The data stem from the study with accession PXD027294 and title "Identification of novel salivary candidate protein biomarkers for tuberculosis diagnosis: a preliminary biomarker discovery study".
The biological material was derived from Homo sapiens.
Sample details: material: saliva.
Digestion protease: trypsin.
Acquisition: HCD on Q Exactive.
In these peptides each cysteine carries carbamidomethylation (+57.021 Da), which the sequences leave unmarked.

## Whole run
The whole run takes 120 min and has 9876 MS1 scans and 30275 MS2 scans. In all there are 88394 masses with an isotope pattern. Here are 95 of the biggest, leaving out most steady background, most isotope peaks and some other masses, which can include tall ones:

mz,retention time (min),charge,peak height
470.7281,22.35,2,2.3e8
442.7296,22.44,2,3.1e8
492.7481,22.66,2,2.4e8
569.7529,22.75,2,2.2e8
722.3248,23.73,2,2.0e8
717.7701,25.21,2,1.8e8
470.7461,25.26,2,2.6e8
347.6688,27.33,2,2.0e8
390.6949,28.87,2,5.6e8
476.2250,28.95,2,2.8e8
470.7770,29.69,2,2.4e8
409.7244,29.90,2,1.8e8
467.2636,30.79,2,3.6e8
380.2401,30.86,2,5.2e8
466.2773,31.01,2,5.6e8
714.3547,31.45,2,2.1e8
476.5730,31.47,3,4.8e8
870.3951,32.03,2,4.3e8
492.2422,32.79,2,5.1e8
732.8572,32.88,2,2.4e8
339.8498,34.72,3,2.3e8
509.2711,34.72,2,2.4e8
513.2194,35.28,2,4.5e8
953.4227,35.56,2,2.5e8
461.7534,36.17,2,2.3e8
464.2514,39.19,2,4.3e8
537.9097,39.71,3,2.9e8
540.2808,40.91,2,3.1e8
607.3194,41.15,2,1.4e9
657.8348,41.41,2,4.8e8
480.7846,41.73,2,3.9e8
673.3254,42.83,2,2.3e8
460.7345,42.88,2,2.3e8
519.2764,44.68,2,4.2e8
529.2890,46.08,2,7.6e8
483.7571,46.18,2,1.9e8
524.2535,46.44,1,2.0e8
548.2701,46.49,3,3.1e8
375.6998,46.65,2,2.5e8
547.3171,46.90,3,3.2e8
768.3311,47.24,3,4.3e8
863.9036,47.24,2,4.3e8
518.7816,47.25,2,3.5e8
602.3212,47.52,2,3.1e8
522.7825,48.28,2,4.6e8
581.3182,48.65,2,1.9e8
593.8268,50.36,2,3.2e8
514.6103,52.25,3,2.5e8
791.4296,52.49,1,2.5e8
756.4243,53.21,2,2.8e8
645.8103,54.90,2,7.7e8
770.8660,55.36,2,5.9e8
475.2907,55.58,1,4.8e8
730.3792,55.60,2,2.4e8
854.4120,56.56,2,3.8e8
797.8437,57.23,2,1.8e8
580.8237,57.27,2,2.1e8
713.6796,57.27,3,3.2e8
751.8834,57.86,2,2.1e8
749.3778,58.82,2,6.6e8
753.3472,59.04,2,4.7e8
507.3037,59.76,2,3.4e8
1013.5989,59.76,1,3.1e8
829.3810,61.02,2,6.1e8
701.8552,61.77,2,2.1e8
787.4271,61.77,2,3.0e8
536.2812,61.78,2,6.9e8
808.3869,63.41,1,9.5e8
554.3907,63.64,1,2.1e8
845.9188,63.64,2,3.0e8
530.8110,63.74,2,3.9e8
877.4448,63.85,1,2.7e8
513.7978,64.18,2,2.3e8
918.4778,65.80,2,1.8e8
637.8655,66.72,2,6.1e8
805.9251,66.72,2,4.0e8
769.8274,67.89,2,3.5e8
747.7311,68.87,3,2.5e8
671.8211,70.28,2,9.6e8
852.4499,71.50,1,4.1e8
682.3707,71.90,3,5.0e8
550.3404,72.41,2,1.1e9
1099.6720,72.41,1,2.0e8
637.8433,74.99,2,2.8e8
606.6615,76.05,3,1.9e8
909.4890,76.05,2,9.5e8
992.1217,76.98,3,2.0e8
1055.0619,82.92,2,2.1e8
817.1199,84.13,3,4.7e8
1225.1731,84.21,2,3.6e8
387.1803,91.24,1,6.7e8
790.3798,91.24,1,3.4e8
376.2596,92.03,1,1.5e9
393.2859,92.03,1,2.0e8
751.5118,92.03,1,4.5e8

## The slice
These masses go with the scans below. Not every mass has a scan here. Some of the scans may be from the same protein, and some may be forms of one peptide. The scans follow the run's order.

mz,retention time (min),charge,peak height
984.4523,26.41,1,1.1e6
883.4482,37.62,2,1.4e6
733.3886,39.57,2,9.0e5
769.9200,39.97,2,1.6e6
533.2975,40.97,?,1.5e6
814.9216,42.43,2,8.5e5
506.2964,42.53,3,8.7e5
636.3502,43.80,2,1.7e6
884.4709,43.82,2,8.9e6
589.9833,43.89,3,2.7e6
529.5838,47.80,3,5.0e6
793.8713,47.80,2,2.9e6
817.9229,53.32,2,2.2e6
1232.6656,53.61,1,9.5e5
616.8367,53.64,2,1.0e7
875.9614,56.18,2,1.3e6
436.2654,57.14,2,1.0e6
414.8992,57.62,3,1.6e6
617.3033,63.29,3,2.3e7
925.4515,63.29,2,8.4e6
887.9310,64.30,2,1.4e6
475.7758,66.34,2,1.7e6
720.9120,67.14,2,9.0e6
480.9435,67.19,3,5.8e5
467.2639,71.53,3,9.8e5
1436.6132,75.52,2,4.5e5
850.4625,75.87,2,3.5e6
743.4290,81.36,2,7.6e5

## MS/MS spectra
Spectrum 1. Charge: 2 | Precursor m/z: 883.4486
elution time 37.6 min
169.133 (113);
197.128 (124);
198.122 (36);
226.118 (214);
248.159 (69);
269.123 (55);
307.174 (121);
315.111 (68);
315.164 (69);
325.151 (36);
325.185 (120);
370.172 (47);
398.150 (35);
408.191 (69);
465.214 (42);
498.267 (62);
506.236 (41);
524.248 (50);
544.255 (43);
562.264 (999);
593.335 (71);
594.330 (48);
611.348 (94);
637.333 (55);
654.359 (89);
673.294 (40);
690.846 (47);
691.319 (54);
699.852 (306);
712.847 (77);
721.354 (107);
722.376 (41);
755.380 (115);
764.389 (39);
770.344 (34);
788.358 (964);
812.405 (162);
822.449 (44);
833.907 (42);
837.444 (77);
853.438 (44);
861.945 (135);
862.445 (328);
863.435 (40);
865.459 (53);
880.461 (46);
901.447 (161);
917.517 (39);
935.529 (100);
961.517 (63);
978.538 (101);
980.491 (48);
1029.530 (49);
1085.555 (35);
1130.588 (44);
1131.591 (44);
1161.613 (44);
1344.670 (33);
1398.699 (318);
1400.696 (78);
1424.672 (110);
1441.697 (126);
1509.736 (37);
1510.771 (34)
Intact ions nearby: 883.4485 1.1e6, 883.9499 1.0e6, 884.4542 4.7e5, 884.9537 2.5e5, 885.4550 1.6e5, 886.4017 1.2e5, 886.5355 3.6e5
Proposed sequence: not identified

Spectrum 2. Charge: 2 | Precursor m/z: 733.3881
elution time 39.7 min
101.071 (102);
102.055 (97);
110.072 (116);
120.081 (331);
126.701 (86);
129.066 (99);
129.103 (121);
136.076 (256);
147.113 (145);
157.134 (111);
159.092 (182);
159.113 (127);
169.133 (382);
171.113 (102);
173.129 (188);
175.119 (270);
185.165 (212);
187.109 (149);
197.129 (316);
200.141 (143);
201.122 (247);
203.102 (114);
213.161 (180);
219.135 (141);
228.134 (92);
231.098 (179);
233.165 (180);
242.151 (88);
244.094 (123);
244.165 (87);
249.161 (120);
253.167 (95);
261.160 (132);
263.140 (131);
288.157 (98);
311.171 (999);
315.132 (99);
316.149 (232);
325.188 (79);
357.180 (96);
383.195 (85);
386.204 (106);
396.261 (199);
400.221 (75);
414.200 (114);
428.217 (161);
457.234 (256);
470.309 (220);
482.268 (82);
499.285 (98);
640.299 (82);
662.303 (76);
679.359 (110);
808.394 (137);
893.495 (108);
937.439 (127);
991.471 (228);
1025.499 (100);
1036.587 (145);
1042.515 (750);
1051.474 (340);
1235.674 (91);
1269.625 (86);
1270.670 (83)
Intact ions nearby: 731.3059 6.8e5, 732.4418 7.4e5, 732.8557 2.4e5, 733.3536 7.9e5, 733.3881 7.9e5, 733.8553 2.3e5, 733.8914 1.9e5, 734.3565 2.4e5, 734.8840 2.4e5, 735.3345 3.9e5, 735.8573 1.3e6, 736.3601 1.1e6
Proposed sequence: unassigned

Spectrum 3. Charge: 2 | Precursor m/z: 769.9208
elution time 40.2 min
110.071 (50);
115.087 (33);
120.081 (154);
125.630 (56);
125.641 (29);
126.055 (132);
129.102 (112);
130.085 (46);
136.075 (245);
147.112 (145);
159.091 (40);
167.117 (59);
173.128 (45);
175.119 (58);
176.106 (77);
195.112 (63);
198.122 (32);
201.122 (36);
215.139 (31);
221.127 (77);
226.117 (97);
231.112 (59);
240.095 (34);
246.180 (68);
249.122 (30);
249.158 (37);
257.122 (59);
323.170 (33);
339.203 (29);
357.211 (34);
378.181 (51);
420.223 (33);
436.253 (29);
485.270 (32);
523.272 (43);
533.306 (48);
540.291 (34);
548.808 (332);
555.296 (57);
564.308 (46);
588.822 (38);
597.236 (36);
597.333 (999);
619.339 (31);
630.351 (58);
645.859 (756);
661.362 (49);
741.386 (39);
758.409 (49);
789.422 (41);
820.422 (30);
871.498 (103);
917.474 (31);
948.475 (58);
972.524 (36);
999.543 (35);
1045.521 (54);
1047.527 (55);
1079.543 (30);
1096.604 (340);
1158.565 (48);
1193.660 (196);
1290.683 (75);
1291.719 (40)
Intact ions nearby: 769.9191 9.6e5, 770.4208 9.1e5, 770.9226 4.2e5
Proposed sequence: FTPPPQLQQQQVK - 0.99
Source protein: Small proline-rich protein 3 (SPRR3, Q9UBC9)
Assigned peaks: 597.333 [y10++] | 645.859 [y11++] | 1096.604 [y9] | 548.808 [y9++] | 1193.660 [y10] | 120.081 [imm. F] | 147.112 [y1] | 129.102 [y1-H2O] | 871.498 [y7] | 226.117 [internal PQ] | 221.127 [a2] | 246.180 [y2] | 195.112 [internal PP] | 231.112 [b2-H2O] | 167.117 [internal PP-CO] | 257.122 [internal QQ] | 630.351 [y5] | 758.409 [y6] | 661.362 [internal PPPQLQ] | 533.306 [internal PPPQL] | 564.308 [internal PPQLQ] | 130.085 [y1-NH3] | 741.386 [y6-NH3] | 588.822 [y10-NH3++] | 999.543 [y8] | 357.211 [y3-NH3] | 420.223 [internal PPPQ] | 323.170 [internal PPQ] | 198.122 [internal PQ-CO] | 485.270 [y4-NH3] | 249.122 [b2] | 339.203 [internal PQL] | 436.253 [y7++]

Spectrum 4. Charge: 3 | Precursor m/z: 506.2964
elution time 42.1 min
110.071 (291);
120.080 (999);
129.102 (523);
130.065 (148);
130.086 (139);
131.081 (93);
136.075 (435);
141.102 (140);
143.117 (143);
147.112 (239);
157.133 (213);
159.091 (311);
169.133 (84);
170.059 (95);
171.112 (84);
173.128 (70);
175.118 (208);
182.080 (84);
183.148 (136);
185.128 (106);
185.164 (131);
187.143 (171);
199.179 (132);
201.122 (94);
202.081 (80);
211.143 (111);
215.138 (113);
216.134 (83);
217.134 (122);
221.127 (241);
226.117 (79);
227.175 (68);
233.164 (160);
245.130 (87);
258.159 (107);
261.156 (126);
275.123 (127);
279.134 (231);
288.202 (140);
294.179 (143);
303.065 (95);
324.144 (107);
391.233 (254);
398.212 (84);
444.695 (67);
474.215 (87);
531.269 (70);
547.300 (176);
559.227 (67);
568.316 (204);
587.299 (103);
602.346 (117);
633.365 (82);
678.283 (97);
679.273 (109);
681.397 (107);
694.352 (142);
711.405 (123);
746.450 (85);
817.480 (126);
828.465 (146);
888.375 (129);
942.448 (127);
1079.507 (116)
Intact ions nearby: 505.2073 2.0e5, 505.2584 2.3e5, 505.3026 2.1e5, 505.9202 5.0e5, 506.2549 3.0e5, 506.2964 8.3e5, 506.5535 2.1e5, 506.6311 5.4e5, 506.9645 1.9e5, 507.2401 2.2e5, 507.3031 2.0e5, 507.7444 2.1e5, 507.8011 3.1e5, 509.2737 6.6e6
Proposed sequence: SKEEILAINKPFK - 0.99
Source protein: Cocaine esterase (CES2, O00748)
Assigned peaks: 120.080 [imm. F] | 129.102 [y1-H2O] | 391.233 [y3] | 147.112 [y1] | 294.179 [y2] | 130.086 [y1-NH3] | 817.480 [y7] | 587.299 [b5] | 474.215 [b4] | 746.450 [y6] | 216.134 [b2] | 633.365 [y5]

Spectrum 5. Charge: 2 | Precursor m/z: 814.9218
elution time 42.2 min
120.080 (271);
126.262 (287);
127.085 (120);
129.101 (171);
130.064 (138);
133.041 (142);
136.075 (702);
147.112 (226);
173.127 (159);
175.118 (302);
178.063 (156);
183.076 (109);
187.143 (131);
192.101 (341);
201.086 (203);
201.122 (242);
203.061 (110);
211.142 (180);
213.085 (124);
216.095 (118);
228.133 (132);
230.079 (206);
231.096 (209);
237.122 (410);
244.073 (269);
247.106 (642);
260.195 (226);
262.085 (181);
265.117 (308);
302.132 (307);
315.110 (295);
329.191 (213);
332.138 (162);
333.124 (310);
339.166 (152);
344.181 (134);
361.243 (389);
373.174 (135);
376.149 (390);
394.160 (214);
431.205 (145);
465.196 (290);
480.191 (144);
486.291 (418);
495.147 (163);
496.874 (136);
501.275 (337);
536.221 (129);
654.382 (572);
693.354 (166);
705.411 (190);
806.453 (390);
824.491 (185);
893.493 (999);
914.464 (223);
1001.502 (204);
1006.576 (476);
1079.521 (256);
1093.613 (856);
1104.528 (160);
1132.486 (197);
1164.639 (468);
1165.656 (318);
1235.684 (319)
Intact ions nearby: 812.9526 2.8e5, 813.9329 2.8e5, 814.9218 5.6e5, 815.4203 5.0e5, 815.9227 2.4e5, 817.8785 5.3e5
Proposed sequence: YTEAASLSTGSTVTIK - 0.99
Source protein: Galectin-10 (CLC, Q05315)
Assigned peaks: 893.493 [y9] | 1093.613 [y11] | 136.075 [imm. Y] | 247.106 [b2-H2O] | 1006.576 [y10] | 1164.639 [y12] | 237.122 [a2] | 376.149 [b3-H2O] | 806.453 [y8] | 361.243 [y3] | 1235.684 [y13] | 265.117 [b2] | 302.132 [internal TEA] | 465.196 [b4] | 201.122 [internal SL] | 147.112 [y1] | 260.195 [y2] | 394.160 [b3] | 231.096 [internal TE] | 201.086 [internal EA] | 705.411 [y7] | 129.101 [y1-H2O] | 173.127 [internal SL-CO] | 213.085 [internal TE-H2O] | 183.076 [internal EA-H2O]

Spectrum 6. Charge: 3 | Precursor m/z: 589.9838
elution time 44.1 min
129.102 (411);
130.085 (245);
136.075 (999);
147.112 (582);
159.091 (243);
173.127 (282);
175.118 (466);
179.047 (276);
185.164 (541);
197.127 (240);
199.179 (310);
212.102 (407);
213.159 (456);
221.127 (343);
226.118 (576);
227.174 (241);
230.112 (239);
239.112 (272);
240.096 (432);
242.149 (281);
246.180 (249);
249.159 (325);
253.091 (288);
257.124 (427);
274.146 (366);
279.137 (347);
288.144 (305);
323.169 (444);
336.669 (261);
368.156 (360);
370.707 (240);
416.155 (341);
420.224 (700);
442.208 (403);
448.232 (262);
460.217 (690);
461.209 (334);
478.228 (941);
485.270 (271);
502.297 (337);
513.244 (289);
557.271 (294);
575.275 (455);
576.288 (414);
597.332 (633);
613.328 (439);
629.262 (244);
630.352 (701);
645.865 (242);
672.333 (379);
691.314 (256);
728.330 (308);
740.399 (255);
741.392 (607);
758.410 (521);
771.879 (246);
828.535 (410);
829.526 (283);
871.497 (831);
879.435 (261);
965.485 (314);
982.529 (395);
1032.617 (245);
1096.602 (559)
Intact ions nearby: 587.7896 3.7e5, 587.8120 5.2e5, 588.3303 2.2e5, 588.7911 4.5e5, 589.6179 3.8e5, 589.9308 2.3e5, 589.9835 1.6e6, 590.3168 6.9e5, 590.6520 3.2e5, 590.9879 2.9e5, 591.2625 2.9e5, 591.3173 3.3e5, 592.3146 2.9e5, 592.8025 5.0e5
Compared with scan 3, this peptide measures about 229.10 Da heavier. The peaks in common include scan 3's y1, y2, y5, y6, y7, y9, y10++ and y11++. Moved by the same mass: scan 3's b2 to 478.228 (b4 here).
Proposed sequence: QTFTPPPQLQQQQVK - 0.99
Source protein: Small proline-rich protein 3 (SPRR3, Q9UBC9)
Assigned peaks: 478.228 [b4] | 871.497 [y7] | 630.352 [y5] | 420.224 [internal PPPQ] | 460.217 [b4-H2O] | 597.332 [y10++] | 741.392 [y6-NH3] | 147.112 [y1] | 226.118 [internal PQ] | 1096.602 [y9] | 758.410 [y6] | 575.275 [b5] | 323.169 [internal PPQ] | 613.328 [y5-NH3] | 257.124 [internal QQ] | 129.102 [y1-H2O] | 212.102 [b2-H2O] | 982.529 [y8-NH3] | 672.333 [b6] | 502.297 [y4] | 557.271 [b5-H2O] | 242.149 [internal QL] | 485.270 [y4-NH3] | 879.435 [b8-H2O] | 246.180 [y2] | 130.085 [y1-NH3] | 645.865 [y11++] | 230.112 [b2]

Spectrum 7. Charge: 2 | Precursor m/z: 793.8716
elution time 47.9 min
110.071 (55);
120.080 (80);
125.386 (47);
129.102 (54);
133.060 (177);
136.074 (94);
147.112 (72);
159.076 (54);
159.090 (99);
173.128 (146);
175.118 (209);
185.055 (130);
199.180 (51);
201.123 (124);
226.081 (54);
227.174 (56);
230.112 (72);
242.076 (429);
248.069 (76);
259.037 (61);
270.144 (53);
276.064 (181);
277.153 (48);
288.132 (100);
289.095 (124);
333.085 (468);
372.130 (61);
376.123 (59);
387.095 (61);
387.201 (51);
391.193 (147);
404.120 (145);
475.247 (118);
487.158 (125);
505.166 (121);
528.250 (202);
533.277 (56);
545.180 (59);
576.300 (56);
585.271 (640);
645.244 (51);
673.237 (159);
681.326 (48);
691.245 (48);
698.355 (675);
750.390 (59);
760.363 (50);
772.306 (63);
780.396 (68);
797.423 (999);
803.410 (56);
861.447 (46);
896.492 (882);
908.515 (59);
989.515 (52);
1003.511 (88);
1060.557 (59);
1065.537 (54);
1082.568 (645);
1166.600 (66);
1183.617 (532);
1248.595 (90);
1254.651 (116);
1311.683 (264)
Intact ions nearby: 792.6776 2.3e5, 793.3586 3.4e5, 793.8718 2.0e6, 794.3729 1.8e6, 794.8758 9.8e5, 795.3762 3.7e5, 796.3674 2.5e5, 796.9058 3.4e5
Proposed sequence: DCGATWVVLGHSER - 0.99
Source protein: Triosephosphate isomerase (TPI1, P60174)
Assigned peaks: 797.423 [y7] | 896.492 [y8] | 698.355 [y6] | 1082.568 [y9] | 585.271 [y5] | 1183.617 [y10] | 333.085 [b3] | 1311.683 [y12] | 175.118 [y1] | 528.250 [y4] | 276.064 [b2] | 673.237 [b6-H2O] | 391.193 [y3] | 404.120 [b4] | 487.158 [b5-H2O] | 289.095 [internal CGA] | 505.166 [b5] | 1254.651 [y11] | 288.132 [internal TW] | 159.090 [imm. W] | 248.069 [a2] | 230.112 [internal GAT] | 780.396 [y7-NH3] | 1166.600 [y10-NH3] | 772.306 [b7-H2O] | 533.277 [y9-NH3++] | 110.071 [imm. H] | 1065.537 [y9-NH3] | 387.201 [internal TWV] | 691.245 [b6] | 681.326 [y6-NH3]

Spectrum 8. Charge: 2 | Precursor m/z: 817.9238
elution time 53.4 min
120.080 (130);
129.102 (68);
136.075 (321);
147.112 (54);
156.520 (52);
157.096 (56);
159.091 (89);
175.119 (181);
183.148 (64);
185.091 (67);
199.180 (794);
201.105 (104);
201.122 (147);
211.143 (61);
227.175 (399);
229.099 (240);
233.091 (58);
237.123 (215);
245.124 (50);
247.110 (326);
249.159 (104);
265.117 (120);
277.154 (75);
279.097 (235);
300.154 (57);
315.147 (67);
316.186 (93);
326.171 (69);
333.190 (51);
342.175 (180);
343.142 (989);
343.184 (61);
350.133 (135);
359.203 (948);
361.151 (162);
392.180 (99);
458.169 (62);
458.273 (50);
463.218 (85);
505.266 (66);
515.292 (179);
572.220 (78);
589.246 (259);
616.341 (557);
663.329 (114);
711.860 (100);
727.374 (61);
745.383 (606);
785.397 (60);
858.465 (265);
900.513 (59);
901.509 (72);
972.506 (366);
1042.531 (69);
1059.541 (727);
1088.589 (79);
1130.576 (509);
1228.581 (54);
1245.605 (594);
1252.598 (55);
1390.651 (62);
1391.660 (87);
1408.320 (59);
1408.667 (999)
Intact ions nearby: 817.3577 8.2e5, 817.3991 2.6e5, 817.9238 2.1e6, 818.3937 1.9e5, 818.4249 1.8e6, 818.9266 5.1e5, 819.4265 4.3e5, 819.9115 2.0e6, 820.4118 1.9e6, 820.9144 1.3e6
Proposed sequence: LIYDASNLETGVPSR - 0.99
Source protein: Immunoglobulin kappa variable 1-33 (IGKV1-33, P01594)
Assigned peaks: 1408.667 [y13] | 359.203 [y3] | 199.180 [a2] | 1059.541 [y10] | 745.383 [y7] | 1245.605 [y12] | 616.341 [y6] | 1130.576 [y11] | 227.175 [b2] | 972.506 [y9] | 136.075 [imm. Y] | 858.465 [y8] | 279.097 [internal YD] | 175.119 [y1] | 342.175 [y3-NH3] | 515.292 [y5] | 350.133 [internal YDA] | 663.329 [b6] | 249.159 [internal IY-CO] | 392.180 [internal IYD] | 1391.660 [y13-H2O 13C] | 463.218 [internal IYDA] | 277.154 [internal IY] | 129.102 [internal GV-CO] | 185.091 [internal PS] | 505.266 [b4] | 1390.651 [y13-H2O] | 727.374 [y7-H2O] | 157.096 [internal GV] | 1228.581 [y12-NH3] | 245.124 [y2-NH3] | 458.273 [y4]

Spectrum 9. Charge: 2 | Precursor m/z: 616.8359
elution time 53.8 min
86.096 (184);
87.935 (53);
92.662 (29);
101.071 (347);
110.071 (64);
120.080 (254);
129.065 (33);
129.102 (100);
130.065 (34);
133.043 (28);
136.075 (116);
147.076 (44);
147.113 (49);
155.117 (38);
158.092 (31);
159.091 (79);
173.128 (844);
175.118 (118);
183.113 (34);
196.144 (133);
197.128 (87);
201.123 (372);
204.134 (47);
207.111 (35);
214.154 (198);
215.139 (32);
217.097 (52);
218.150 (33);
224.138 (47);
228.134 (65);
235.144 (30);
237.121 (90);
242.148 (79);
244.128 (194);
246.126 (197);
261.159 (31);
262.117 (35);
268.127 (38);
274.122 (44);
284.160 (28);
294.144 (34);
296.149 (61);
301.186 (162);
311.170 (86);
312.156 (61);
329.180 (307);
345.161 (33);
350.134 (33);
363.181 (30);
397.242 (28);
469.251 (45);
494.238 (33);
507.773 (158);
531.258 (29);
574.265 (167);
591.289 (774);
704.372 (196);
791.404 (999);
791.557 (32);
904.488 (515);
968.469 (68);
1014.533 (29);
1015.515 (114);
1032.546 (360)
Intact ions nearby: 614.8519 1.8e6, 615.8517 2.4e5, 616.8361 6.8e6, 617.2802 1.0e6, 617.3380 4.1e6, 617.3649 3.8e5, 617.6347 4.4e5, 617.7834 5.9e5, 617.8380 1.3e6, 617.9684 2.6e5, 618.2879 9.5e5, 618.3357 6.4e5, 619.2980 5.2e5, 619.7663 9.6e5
Proposed sequence: TVQISLPSTMR - 0.99
Source protein: Carbonic anhydrase 6 (CA6, P23280)
Assigned peaks: 791.404 [y7] | 173.128 [a2] | 591.289 [y5] | 904.488 [y8] | 201.123 [b2] | 1032.546 [y9] | 101.071 [imm. Q] | 329.180 [b3] | 214.154 [internal QI-CO] | 704.372 [y6] | 86.096 [imm. L/I] | 574.265 [y5-NH3] | 301.186 [a3] | 507.773 [y9-H2O++] | 175.118 [y1] | 1015.515 [y9-NH3] | 311.170 [b3-H2O] | 242.148 [internal QI] | 228.134 [internal VQ] | 312.156 [b3-NH3] | 296.149 [y5++] | 183.113 [b2-H2O] | 494.238 [y4] | 158.092 [y1-NH3] | 1014.533 [y9-H2O]

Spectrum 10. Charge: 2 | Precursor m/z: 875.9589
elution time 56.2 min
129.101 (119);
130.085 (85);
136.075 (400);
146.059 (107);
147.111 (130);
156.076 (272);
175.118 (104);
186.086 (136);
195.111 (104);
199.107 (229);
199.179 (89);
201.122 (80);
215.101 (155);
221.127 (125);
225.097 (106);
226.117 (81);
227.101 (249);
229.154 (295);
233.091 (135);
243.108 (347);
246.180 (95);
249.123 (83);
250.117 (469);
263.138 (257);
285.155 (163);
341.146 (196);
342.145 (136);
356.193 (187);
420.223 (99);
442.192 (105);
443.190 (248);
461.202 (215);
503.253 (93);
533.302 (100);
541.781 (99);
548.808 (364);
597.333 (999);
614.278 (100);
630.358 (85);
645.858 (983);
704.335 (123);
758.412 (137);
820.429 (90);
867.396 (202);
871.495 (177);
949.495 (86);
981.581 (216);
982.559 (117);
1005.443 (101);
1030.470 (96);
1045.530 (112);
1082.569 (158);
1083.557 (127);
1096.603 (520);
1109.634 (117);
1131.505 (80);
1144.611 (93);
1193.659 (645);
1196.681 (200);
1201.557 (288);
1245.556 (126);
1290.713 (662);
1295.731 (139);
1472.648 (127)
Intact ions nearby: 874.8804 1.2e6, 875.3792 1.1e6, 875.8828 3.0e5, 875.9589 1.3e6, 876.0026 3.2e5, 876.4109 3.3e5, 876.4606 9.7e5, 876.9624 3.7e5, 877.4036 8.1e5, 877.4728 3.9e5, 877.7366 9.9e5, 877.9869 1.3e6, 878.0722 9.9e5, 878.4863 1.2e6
Against scan 6, the neutral mass is about 17.03 Da lighter. Shared peaks include that scan's y1, y2, y5, y6, y7, y9, y10++ and y11++. Moved by the same mass: that scan's b4 to 461.202.
Proposed sequence: (pyro)-QTFTPPPQLQQQQVK - 0.99
Source protein: Small proline-rich protein 3 (SPRR3, Q9UBC9)
Assigned peaks: 597.333 [y10++] | 645.858 [y11++] | 1290.713 [y11] | 1193.659 [y10] | 1096.603 [y9] | 548.808 [y9++] | 229.154 [y2-NH3] | 443.190 [b4-H2O] | 199.107 [internal TP] | 461.202 [b4] | 356.193 [internal QQV] | 871.495 [y7] | 758.412 [y6] | 342.145 [b3-H2O] | 147.111 [y1] | 221.127 [internal TF-CO] | 129.101 [y1-H2O] | 195.111 [internal PP] | 533.302 [internal PPPQL] | 420.223 [internal PPPQ] | 246.180 [y2] | 820.429 [y14++] | 130.085 [y1-NH3] | 630.358 [y5] | 249.123 [internal TF] | 226.117 [internal PQ]

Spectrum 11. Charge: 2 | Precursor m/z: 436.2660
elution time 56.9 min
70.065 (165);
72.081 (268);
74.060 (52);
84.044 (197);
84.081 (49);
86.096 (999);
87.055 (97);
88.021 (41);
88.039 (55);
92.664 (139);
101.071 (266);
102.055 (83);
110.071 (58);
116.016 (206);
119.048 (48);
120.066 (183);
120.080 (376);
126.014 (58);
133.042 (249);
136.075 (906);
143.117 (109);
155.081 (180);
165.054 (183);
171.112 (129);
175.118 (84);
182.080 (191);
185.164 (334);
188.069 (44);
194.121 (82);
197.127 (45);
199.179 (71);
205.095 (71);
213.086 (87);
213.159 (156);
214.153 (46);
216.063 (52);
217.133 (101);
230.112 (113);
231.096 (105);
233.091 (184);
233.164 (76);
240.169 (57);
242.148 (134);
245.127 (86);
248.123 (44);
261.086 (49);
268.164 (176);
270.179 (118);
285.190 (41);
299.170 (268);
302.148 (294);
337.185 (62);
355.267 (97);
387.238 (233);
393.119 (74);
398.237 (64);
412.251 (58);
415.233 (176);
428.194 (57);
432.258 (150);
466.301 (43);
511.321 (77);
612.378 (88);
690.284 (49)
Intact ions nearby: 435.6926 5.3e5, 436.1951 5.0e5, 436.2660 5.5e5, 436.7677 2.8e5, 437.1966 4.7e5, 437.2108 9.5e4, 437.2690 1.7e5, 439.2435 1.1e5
Proposed sequence: LVGIQIQT - 0.60
Source protein: Transcobalamin-1 (TCN1, P20061), if the peptide is right
Assigned peaks: 86.096 [imm. L/I] | 185.164 [a2] | 299.170 [internal GIQ] | 72.081 [imm. V] | 101.071 [imm. Q] | 84.044 [imm. Q-NH3] | 120.066 [y1] | 213.159 [b2] | 270.179 [b3] | 230.112 [y2-H2O] | 231.096 [y2-NH3] | 102.055 [y1-H2O] | 511.321 [b5] | 398.237 [internal VGIQ] | 412.251 [internal GIQI] | 74.060 [imm. T] | 248.123 [y2]

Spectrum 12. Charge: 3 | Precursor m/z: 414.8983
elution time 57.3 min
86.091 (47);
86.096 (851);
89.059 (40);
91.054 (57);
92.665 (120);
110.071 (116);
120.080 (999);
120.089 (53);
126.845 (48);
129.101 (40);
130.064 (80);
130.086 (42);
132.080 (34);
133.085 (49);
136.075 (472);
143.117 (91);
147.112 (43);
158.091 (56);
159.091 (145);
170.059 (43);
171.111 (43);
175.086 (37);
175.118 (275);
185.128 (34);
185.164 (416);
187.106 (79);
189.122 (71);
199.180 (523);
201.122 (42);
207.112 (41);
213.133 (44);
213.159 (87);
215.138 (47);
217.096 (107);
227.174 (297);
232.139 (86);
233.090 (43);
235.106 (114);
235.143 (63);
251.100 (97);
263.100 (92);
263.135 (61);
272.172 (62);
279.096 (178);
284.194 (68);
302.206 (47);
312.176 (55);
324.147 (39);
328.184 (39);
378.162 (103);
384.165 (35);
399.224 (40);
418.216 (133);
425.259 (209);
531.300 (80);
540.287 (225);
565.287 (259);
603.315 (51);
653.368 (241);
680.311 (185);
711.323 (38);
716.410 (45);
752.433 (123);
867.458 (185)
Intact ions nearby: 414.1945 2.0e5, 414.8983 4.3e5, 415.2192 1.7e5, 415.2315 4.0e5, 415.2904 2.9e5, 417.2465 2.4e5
Proposed sequence: LVYDVLDLHR - 0.99
Source protein: Glutathione S-transferase Mu 1 (GSTM1, P09488)
Assigned peaks: 86.096 [imm. L/I] | 136.075 [imm. Y] | 185.164 [a2] | 175.118 [y1] | 653.368 [y5] | 540.287 [y4] | 425.259 [y3] | 867.458 [y7] | 752.433 [y6] | 110.071 [imm. H] | 378.162 [internal VYD] | 213.159 [b2] | 158.091 [y1-NH3] | 312.176 [y2] | 213.133 [y3++] | 328.184 [internal DVL]

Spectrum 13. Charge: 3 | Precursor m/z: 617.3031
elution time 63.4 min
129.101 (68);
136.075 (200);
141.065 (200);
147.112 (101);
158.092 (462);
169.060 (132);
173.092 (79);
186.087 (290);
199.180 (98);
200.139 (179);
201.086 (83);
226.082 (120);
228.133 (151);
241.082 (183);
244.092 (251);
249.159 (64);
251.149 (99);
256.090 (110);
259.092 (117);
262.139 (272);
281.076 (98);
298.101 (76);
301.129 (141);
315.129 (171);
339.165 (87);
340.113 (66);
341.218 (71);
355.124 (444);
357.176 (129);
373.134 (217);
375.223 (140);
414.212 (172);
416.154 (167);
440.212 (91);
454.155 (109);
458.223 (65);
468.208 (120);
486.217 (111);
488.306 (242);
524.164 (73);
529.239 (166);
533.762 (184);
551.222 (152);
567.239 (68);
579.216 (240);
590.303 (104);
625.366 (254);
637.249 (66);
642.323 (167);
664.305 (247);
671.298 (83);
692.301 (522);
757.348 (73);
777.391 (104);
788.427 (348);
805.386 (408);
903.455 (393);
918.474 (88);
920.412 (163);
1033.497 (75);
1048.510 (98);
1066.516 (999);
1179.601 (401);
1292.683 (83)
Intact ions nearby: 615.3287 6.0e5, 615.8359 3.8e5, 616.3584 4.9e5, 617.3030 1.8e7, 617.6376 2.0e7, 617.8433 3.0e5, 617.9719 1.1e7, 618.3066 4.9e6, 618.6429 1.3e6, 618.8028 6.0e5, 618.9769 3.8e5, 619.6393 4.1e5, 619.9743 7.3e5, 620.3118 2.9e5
Proposed sequence: NAEENLIYDYHLIDK - 0.99
Source protein: Transcobalamin-1 (TCN1, P20061)
Assigned peaks: 1066.516 [y8] | 158.092 [a2] | 355.124 [internal EEN-H2O] | 1179.601 [y9] | 903.455 [y7] | 788.427 [y6] | 186.087 [b2] | 262.139 [y2] | 625.366 [y5] | 244.092 [internal EN] | 488.306 [y4] | 579.216 [internal YDYH] | 373.134 [internal EEN] | 136.075 [imm. Y] | 533.762 [y8++] | 241.082 [internal EE-H2O] | 200.139 [internal NL-CO] | 414.212 [internal YHL] | 315.129 [b3] | 416.154 [internal DYH] | 529.239 [internal DYHL] | 228.133 [internal NL] | 301.129 [internal YH] | 375.223 [y3] | 169.060 [b2-NH3] | 357.176 [internal ENL] | 226.082 [internal EN-H2O] | 259.092 [internal EE] | 486.217 [internal EENL] | 590.303 [y9++] | 147.112 [y1] | 251.149 [internal HL] | 1048.510 [y8-H2O] | 339.165 [internal ENL-H2O] | 201.086 [internal AE] | 671.298 [b6] | 1292.683 [y10] | 173.092 [internal AE-CO] | 298.101 [b3-NH3] | 341.218 [internal NLI] | 129.101 [y1-H2O]

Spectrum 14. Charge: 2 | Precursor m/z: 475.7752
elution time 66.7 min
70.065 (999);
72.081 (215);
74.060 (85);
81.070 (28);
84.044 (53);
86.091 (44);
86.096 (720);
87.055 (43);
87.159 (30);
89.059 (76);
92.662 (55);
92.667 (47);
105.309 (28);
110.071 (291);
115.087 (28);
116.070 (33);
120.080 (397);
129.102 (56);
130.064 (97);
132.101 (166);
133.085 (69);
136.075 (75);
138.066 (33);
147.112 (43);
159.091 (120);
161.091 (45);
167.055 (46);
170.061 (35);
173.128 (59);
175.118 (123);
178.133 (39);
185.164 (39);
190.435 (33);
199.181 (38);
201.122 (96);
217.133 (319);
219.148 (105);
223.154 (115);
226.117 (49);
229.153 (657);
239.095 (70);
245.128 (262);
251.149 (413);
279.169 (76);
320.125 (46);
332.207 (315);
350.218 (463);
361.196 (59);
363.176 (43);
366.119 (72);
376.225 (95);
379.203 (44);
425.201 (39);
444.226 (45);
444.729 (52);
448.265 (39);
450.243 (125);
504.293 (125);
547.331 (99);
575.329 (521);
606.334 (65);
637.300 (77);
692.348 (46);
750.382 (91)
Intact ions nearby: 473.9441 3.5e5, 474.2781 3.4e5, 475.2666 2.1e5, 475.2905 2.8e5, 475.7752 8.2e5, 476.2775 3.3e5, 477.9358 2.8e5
Proposed sequence: HLVPGAPFL - 0.99
Source protein: Complement C4-A (C4A, P0C0L4) (or a close relative)
Assigned peaks: 70.065 [imm. P] | 86.096 [imm. L/I] | 575.329 [b6] | 350.218 [b3] | 251.149 [b2] | 120.080 [imm. F] | 217.133 [internal PF-CO] | 332.207 [b3-H2O] | 110.071 [imm. H] | 245.128 [internal PF] | 72.081 [imm. V] | 132.101 [y1] | 504.293 [b5] | 223.154 [a2] | 547.331 [a6] | 376.225 [y3] | 279.169 [y2] | 226.117 [internal PGA]

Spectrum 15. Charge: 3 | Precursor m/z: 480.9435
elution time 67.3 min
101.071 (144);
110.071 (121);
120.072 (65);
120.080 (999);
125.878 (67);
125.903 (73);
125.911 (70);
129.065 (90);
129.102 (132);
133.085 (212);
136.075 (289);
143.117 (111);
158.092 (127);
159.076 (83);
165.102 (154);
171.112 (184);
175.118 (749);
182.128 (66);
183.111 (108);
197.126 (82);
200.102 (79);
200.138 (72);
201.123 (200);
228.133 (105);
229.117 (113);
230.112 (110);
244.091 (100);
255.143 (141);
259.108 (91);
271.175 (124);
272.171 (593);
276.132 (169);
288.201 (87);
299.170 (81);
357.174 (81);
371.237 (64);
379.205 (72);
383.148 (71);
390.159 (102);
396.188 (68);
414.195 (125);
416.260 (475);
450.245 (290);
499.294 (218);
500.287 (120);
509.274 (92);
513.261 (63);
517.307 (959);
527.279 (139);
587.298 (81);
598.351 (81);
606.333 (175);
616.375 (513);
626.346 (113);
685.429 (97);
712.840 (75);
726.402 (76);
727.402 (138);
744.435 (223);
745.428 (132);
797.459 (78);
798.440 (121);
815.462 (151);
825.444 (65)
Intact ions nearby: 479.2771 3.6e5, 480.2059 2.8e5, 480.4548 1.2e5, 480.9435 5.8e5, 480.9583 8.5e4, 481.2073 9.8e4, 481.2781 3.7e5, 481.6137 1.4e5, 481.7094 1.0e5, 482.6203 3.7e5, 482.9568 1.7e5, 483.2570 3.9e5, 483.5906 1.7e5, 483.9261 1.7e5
Proposed sequence: LGLGADVAQVTGALR - 0.99
Source protein: Matrix metalloproteinase-9 (MMP9, P14780)
Assigned peaks: 517.307 [y5] | 175.118 [y1] | 616.375 [y6] | 416.260 [y4] | 744.435 [y7] | 499.294 [y5-H2O] | 201.123 [internal VT] | 171.112 [b2] | 815.462 [y8] | 101.071 [imm. Q] | 527.279 [b6] | 727.402 [y7-NH3] | 158.092 [y1-NH3] | 414.195 [internal DVAQ] | 271.175 [y2-NH3] | 798.440 [y8-NH3] | 626.346 [b7] | 143.117 [a2] | 230.112 [internal TGA] | 183.111 [internal VT-H2O] | 228.133 [internal QV] | 244.091 [internal GAD] | 509.274 [b6-H2O] | 129.065 [internal GA] | 288.201 [y2] | 159.076 [internal TG] | 357.174 [internal LGAD] | 598.351 [a7] | 299.170 [internal VAQ] | 200.102 [internal AQ] | 797.459 [y8-H2O] | 200.138 [internal QV-CO] | 825.444 [b9]

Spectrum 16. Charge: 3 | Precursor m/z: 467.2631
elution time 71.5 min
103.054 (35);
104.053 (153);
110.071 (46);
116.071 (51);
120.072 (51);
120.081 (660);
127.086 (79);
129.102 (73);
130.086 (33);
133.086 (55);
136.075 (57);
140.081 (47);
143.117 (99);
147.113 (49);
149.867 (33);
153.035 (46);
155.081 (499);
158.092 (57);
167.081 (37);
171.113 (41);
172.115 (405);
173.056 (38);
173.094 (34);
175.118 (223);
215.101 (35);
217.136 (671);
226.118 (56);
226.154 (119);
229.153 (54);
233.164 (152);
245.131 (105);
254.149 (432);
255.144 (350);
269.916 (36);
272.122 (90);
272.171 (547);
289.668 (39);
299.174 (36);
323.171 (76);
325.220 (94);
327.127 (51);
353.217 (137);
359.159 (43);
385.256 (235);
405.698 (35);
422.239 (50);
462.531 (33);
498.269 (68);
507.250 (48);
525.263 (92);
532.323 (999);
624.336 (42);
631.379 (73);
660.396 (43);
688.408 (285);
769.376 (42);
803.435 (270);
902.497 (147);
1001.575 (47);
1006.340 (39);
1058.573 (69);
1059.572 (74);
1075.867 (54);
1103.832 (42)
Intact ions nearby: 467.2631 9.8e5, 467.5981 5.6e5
Proposed sequence: MIPGVVDGVFLPR - 0.99
Source protein: Cocaine esterase (CES2, O00748)
Assigned peaks: 532.323 [y4] | 217.136 [a2] | 120.081 [imm. F] | 272.171 [y2] | 155.081 [internal PG] | 254.149 [internal PGV] | 255.144 [y2-NH3] | 688.408 [y6] | 803.435 [y7] | 385.256 [y3] | 175.118 [y1] | 104.053 [imm. M] | 902.497 [y8] | 353.217 [internal PGVV] | 245.131 [b2] | 525.263 [internal PGVVDG] | 272.122 [internal VDG] | 127.086 [internal PG-CO] | 498.269 [b5] | 158.092 [y1-NH3] | 1001.575 [y9] | 173.056 [internal DG] | 215.101 [internal VD]

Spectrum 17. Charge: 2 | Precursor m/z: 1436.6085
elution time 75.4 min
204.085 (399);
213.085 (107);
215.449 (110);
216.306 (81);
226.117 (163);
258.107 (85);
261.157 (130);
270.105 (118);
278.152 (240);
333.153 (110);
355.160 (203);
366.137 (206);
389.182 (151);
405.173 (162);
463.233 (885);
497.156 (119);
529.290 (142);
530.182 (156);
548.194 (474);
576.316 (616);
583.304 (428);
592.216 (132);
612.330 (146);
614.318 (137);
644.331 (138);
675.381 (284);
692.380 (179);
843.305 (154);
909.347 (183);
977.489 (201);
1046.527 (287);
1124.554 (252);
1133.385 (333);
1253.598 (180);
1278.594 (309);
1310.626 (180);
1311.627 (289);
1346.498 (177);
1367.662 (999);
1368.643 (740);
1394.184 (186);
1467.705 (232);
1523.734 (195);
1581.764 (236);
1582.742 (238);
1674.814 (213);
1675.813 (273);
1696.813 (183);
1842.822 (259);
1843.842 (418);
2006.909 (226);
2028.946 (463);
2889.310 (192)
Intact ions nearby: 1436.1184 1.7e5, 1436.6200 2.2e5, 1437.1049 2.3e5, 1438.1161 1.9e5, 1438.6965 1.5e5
Proposed sequence: ASPDGYDCYFDN(deam)VGGEFSNTVIGQMK - 0.30
Source protein: Prostaglandin reductase 1 (PTGR1, Q14914), if the peptide is right
Assigned peaks: 1367.662 [y13] | 463.233 [y4] | 576.316 [y5] | 548.194 [internal PDGYD] | 1843.842 [y17] | 1311.627 [y12 13C] | 675.381 [y6] | 278.152 [y2] | 1581.764 [y15] | 2006.909 [y18] | 977.489 [y9] | 1696.813 [y16] | 1253.598 [y11] | 1310.626 [y12] | 389.182 [y3-NH3] | 270.105 [internal PDG]

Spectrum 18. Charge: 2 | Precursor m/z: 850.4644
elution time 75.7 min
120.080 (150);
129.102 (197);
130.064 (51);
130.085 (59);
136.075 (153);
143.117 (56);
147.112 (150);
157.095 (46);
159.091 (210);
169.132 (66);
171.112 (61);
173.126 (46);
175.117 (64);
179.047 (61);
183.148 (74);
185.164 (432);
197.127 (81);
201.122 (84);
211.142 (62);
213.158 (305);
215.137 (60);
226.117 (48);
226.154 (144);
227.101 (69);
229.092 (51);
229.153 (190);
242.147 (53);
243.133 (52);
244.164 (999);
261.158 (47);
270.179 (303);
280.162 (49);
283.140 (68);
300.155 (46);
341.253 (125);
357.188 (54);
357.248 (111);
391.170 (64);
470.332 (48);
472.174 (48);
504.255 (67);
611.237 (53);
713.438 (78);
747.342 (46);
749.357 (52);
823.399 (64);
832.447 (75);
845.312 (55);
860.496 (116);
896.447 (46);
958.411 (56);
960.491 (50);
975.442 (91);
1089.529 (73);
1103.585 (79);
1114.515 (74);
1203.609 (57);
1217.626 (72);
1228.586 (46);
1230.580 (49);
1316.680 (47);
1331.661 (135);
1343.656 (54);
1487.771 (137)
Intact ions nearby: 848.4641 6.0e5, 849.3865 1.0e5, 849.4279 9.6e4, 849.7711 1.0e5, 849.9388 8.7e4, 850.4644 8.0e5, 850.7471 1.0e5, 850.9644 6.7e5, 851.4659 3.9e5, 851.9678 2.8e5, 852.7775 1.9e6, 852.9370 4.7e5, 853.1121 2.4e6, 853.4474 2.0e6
Proposed sequence: IVGVNNNEFGWLIPK - 0.99
Source protein: Cocaine esterase (CES2, O00748)
Assigned peaks: 244.164 [y2] | 185.164 [a2] | 213.158 [b2] | 270.179 [b3] | 159.091 [imm. W] | 129.102 [y1-H2O] | 120.080 [imm. F] | 147.112 [y1] | 226.154 [y2-H2O] | 1487.771 [y13] | 1331.661 [y11] | 860.496 [y7] | 357.248 [y3] | 1103.585 [y9] | 713.438 [y6] | 183.148 [internal IP-CO] | 1217.626 [y10] | 504.255 [internal FGWL] | 823.399 [b8-NH3] | 211.142 [internal IP] | 130.085 [y1-NH3] | 1343.656 [b12] | 357.188 [internal GWL] | 229.092 [internal NN] | 1230.580 [b11] | 470.332 [y4] | 472.174 [internal NNNE] | 157.095 [internal VG]

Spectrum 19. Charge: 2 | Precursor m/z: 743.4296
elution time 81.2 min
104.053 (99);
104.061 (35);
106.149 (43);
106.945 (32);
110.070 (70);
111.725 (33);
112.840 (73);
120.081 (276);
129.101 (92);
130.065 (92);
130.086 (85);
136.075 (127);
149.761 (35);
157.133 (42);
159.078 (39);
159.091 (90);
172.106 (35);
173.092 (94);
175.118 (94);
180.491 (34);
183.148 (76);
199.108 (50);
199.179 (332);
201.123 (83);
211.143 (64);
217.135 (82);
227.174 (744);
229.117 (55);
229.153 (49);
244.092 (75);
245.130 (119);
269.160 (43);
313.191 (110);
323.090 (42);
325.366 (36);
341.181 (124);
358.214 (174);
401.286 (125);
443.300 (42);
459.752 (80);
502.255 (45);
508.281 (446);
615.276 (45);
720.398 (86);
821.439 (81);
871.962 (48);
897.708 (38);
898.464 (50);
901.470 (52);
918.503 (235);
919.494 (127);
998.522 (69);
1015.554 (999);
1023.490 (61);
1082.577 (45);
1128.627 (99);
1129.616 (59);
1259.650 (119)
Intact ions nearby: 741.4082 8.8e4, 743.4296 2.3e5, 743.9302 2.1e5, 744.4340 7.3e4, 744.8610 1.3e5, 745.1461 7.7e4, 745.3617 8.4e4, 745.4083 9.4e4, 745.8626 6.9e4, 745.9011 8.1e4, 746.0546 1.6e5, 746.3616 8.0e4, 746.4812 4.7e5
Proposed sequence: LLMLPPTFGDLLR - 0.99
Source protein: Cocaine esterase (CES2, O00748)
Assigned peaks: 1015.554 [y9] | 227.174 [b2] | 508.281 [y9++] | 199.179 [a2] | 120.081 [imm. F] | 918.503 [y8] | 358.214 [b3] | 401.286 [y3] | 245.130 [internal LM] | 1128.627 [y10] | 104.053 [imm. M] | 175.118 [y1] | 720.398 [y6] | 201.123 [internal DL-CO] | 217.135 [internal LM-CO] | 821.439 [y7] | 459.752 [y8++] | 183.148 [internal LP-CO] | 998.522 [y9-NH3] | 211.143 [internal LP] | 229.117 [internal DL] | 901.470 [y8-NH3] | 199.108 [internal PT] | 615.276 [internal PPTFGD]

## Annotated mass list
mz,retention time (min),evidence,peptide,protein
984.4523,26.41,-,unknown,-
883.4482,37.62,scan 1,unknown,-
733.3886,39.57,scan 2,unknown,-
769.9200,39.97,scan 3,FTPPPQLQQQQVK,SPRR3
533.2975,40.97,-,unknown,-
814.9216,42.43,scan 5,YTEAASLSTGSTVTIK,CLC
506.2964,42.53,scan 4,SKEEILAINKPFK,CES2
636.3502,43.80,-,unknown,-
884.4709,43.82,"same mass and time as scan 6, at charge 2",QTFTPPPQLQQQQVK,SPRR3
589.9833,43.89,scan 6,QTFTPPPQLQQQQVK,SPRR3
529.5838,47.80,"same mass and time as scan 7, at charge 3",DCGATWVVLGHSER,TPI1
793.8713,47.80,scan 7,DCGATWVVLGHSER,TPI1
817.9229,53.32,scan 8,LIYDASNLETGVPSR,IGKV1-33
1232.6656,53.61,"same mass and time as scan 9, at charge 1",TVQISLPSTMR,CA6
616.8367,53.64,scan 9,TVQISLPSTMR,CA6
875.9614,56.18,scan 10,(pyro)-QTFTPPPQLQQQQVK,SPRR3
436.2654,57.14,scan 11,LVGIQIQT (uncertain),"TCN1, if the peptide is right"
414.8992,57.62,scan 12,LVYDVLDLHR,GSTM1
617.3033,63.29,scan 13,NAEENLIYDYHLIDK,TCN1
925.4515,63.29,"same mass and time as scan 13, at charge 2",NAEENLIYDYHLIDK,TCN1
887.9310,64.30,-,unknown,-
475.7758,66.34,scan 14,HLVPGAPFL,C4A (or a close relative)
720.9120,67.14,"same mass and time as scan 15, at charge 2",LGLGADVAQVTGALR,MMP9
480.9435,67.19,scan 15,LGLGADVAQVTGALR,MMP9
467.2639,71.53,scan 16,MIPGVVDGVFLPR,CES2
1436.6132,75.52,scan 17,ASPDGYDCYFDN(deam)VGGEFSNTVIGQMK (only a guess),"PTGR1, if the peptide is right"
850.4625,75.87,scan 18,IVGVNNNEFGWLIPK,CES2
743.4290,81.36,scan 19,LLMLPPTFGDLLR,CES2

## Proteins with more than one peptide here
- Scans 3, 6 and 10: 2 peptides of Small proline-rich protein 3 (SPRR3, Q9UBC9). These scans cover residues 8-22 of its 169 residues.
- Scans 4, 16, 18 and 19: 4 peptides of Cocaine esterase (CES2, O00748). These scans cover residues 296-321, 338-352 and 378-390 of its 559 residues.